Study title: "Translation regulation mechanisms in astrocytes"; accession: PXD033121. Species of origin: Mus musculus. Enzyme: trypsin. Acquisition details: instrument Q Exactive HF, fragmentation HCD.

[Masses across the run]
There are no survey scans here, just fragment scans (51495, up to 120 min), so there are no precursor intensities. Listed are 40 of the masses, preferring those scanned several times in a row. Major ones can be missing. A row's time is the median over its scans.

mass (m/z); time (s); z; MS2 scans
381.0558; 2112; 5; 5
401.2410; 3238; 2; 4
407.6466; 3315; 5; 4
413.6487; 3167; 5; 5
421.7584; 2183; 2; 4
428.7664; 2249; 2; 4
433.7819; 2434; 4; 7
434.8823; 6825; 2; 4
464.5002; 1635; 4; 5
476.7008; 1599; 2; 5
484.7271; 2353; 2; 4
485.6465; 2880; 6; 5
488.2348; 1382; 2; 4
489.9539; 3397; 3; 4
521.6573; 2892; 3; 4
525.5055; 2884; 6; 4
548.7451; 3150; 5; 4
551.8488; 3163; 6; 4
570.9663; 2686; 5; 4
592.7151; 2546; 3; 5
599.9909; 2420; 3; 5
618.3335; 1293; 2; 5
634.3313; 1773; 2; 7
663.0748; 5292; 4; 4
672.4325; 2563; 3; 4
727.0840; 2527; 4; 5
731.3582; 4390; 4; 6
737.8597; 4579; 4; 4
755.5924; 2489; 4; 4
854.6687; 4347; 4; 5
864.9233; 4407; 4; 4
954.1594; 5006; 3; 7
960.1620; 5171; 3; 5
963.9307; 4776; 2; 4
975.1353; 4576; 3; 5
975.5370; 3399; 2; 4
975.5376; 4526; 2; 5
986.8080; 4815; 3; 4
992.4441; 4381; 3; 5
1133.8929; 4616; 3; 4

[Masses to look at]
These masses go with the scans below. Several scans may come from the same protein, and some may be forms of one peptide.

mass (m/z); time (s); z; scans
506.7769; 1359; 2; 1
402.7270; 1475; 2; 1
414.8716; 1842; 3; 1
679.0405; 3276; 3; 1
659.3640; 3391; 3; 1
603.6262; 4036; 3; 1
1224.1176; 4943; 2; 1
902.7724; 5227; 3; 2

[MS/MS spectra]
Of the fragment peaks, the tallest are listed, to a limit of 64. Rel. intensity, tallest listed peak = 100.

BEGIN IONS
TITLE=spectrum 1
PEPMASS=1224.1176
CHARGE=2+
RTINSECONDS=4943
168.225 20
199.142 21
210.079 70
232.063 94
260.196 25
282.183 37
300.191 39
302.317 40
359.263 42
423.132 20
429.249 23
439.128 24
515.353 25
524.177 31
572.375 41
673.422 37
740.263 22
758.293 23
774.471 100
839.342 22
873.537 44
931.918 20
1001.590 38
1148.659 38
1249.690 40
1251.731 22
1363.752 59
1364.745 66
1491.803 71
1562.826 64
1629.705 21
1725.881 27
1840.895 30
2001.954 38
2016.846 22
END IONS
Sequence: VVTFC[+57.0215]DYAQNTFQVTTGGVVLK
ID confidence: very high
Not ruled out: -
Source protein: Complement C1q subcomponent subunit B (C1qb, P14106)
Peak annotations:
260.196 → y2
359.263 → y3
515.353 → y5
572.375 → y6
673.422 → y7
774.471 → y8
873.537 → y9
1001.590 → y10
1148.659 → y11
1363.752 → y13
1491.803 → y14
1562.826 → y15
199.142 → b2
300.191 → b3
282.183 → b3-H2O
429.249 → b4-H2O
423.132 → int. FC[+57.0215]D
439.128 → int. C[+57.0215]DY
524.177 → int. TFC[+57.0215]D
1364.745 → y13 isotope

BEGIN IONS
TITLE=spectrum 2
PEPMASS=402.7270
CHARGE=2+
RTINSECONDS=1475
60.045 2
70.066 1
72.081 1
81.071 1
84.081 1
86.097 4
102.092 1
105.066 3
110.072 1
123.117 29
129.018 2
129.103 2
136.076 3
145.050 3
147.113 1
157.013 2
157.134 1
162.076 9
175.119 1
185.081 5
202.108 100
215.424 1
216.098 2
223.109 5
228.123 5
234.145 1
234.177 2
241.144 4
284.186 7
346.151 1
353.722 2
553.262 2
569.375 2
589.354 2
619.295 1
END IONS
Sequence: SQELLSK
ID confidence: high
Not ruled out: -
Source protein: Coiled-coil domain-containing protein 136 (Ccdc136, Q3TVA9)
Peak annotations:
147.113 → y1
234.145 → y2
589.354 → y5
216.098 → b2
129.103 → y1-H2O
60.045 → a1
84.081 → imm K-NH3
86.097 → imm L/I

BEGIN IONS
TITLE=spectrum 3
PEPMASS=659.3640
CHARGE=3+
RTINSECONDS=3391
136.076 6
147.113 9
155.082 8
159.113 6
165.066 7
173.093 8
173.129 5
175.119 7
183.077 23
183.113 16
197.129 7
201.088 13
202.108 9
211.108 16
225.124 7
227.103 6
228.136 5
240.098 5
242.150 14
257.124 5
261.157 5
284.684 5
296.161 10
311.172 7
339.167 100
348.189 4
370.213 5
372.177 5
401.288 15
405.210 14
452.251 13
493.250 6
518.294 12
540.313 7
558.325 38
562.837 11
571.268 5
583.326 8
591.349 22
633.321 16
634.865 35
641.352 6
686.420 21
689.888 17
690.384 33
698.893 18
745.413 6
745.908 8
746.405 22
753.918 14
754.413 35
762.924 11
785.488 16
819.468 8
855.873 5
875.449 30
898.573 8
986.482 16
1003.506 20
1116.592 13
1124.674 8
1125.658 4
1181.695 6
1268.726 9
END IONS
Sequence: [-17.0265]-QVQLQQSGPELVKPGASVK
ID confidence: very high
Not ruled out: -
Source protein: Immunoglobulin heavy variable 1-66 (Ighv1-66, A0A075B5X5)
Peak annotations:
147.113 → y1
558.325 → y6
686.420 → y7
785.488 → y8
898.573 → y9
1124.674 → y11
562.837 → y11++
1181.695 → y12
591.349 → y12++
1268.726 → y13
634.865 → y13++
698.893 → y14++
762.924 → y15++
819.468 → y16++
211.108 → b2
339.167 → b3
452.251 → b4
540.313 → y6-H2O
689.888 → y14-H2O++
690.384 → y14-NH3++
753.918 → y15-H2O++
754.413 → y15-NH3++
183.113 → a2
311.172 → a3
155.082 → int. GP
227.103 → int. PE
228.136 → int. VQ
242.150 → int. QL
257.124 → int. QQ

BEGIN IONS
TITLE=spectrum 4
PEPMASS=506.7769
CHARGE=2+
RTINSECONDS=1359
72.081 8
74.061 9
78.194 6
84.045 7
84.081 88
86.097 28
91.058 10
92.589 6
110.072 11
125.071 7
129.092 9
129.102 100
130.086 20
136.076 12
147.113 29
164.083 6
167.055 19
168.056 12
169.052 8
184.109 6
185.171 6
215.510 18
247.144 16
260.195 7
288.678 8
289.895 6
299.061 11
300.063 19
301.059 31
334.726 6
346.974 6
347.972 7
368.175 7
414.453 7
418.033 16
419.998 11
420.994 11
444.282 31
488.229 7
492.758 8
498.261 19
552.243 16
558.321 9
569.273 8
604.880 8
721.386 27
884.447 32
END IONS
Sequence: KYYNPSLK
ID confidence: very high
Not ruled out: -
Source protein: Immunoglobulin heavy variable V8-5 (Ighv8-5, A0A0A6YY60)
Peak annotations:
147.113 → y1
260.195 → y2
444.282 → y4
558.321 → y5
721.386 → y6
884.447 → y7
569.273 → b4
129.102 → y1-H2O
130.086 → y1-NH3
552.243 → b4-NH3
368.175 → b6-H2O++
498.261 → prec-NH3++
84.081 → imm K-NH3
86.097 → imm L/I
136.076 → imm Y

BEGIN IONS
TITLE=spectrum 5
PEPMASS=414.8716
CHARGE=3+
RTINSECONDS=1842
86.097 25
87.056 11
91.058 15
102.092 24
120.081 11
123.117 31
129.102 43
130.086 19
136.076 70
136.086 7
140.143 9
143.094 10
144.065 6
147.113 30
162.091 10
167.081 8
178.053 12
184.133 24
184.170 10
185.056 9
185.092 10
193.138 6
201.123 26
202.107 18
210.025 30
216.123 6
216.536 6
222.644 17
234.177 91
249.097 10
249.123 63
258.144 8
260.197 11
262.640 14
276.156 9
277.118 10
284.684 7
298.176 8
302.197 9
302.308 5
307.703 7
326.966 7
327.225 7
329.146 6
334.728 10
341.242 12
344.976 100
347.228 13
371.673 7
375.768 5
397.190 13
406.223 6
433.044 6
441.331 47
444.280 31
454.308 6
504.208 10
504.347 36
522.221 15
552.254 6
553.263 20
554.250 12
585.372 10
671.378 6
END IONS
Against scan 4, the neutral mass is about 230.05 Da heavier. Recurring here: scan 4's y1, y2 and y4.
Sequence: DDKYYNPSLK
ID confidence: very high
Not ruled out: -
Source protein: Immunoglobulin heavy variable V8-5 (Ighv8-5, A0A0A6YY60)
Peak annotations:
147.113 → y1
260.197 → y2
347.228 → y3
444.280 → y4
222.644 → y4++
522.221 → b4
129.102 → y1-H2O
130.086 → y1-NH3
504.208 → b4-H2O
298.176 → int. PSL
86.097 → imm L/I
87.056 → imm N
136.076 → imm Y

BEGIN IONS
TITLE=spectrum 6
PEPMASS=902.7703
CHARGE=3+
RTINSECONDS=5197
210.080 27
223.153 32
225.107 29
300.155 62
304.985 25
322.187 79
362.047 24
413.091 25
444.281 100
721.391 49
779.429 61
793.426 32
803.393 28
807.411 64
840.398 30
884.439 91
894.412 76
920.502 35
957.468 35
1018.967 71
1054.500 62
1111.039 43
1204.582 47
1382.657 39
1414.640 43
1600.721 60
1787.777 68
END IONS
Relative to scan 4, the neutral mass is about 1693.75 Da heavier. The peaks in common include scan 4's y4, y6 and y7.
Sequence: GLEWLAHIWWNDDK[+58.0055]YYNPSLK
ID confidence: moderate
Not ruled out: -
Source protein: Immunoglobulin heavy variable V8-5 (Ighv8-5, A0A0A6YY60), if the peptide is right
Peak annotations:
444.281 → y4
721.391 → y6
884.439 → y7
1414.640 → y11
1600.721 → y12
1018.967 → y15++
1054.500 → y16++
1111.039 → y17++
300.155 → b3
807.411 → b7
920.502 → b8
322.187 → int. LAH

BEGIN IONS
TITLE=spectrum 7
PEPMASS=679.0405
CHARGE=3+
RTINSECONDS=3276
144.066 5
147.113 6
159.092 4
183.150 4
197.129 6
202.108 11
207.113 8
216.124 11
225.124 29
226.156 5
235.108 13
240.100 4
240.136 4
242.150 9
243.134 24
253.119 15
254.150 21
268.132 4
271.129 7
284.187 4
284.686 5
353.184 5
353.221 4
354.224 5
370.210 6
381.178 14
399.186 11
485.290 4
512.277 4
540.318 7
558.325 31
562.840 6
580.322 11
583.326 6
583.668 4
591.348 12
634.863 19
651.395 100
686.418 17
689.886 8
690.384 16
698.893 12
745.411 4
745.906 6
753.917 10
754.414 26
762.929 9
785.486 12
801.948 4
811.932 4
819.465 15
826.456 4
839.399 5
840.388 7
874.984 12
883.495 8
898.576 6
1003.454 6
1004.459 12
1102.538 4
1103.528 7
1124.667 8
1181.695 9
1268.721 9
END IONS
Relative to scan 3, the neutral mass is about 59.03 Da heavier. Recurring here: scan 3's y11++, y12, y12++, y13, y13++, y14++, y15++ and y16++.
Sequence: [+42.0106]-QVQLQQSGPELVKPGASVK
ID confidence: high
Not ruled out: -
Source protein: Immunoglobulin heavy variable 1-66 (Ighv1-66, A0A075B5X5)
Peak annotations:
147.113 → y1
558.325 → y6
686.418 → y7
785.486 → y8
898.576 → y9
1124.667 → y11
562.840 → y11++
1181.695 → y12
591.348 → y12++
1268.721 → y13
634.863 → y13++
698.893 → y14++
762.929 → y15++
819.465 → y16++
883.495 → y17++
540.318 → y6-H2O
689.886 → y14-H2O++
690.384 → y14-NH3++
753.917 → y15-H2O++
754.414 → y15-NH3++
874.984 → y17-NH3++
253.119 → b2-NH3
381.178 → b3-NH3
242.150 → a2
370.210 → a3
225.124 → int. EL-H2O
226.156 → int. KP
243.134 → int. EL

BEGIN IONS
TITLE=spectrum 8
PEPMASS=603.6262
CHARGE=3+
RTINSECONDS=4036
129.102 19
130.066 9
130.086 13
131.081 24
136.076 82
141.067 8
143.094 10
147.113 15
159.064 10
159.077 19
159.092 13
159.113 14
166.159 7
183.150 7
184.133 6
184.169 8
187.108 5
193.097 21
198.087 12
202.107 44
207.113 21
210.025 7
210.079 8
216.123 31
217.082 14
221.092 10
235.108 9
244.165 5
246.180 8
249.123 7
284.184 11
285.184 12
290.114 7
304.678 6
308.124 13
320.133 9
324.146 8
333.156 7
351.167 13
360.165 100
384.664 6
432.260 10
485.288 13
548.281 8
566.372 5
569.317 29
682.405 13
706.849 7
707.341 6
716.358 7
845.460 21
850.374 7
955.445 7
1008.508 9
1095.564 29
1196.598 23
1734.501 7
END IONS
Sequence: ASGYSFTSYYIHWVK
ID confidence: very high
Not ruled out: -
Source protein: Immunoglobulin heavy variable 1-66 (Ighv1-66, A0A075B5X5)
Peak annotations:
147.113 → y1
246.180 → y2
432.260 → y3
569.317 → y4
682.405 → y5
845.460 → y6
1095.564 → y8
548.281 → y8++
1196.598 → y9
159.077 → b2
129.102 → y1-H2O
130.086 → y1-NH3
706.849 → y11-H2O++
707.341 → y11-NH3++
141.067 → b2-H2O
198.087 → b3-H2O
131.081 → a2
290.114 → int. SGY-H2O
308.124 → int. SGY
136.076 → imm Y
159.092 → imm W

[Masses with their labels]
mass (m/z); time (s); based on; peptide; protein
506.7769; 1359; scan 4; KYYNPSLK; Ighv8-5
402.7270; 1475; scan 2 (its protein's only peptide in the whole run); SQELLSK; Ccdc136 (rests on one peptide)
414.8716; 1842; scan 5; DDKYYNPSLK; Ighv8-5
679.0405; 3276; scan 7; [+42.0106]-QVQLQQSGPELVKPGASVK; Ighv1-66
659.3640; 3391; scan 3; [-17.0265]-QVQLQQSGPELVKPGASVK; Ighv1-66
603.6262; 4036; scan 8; ASGYSFTSYYIHWVK; Ighv1-66
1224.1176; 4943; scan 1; VVTFC[+57.0215]DYAQNTFQVTTGGVVLK; C1qb
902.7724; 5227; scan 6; GLEWLAHIWWNDDK[+58.0055]YYNPSLK (uncertain); Ighv8-5, if the peptide is right

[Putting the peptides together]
- Scans 3, 7 and 8: 2 peptides of Immunoglobulin heavy variable 1-66 (Ighv1-66, A0A075B5X5). These scans cover residues 20-38 and 43-57 of its 117 residues.
- Scans 4 and 5: 2 peptides of Immunoglobulin heavy variable V8-5 (Ighv8-5, A0A0A6YY60). These scans cover residues 76-85 of its 119 residues. Scan 6 may belong here too.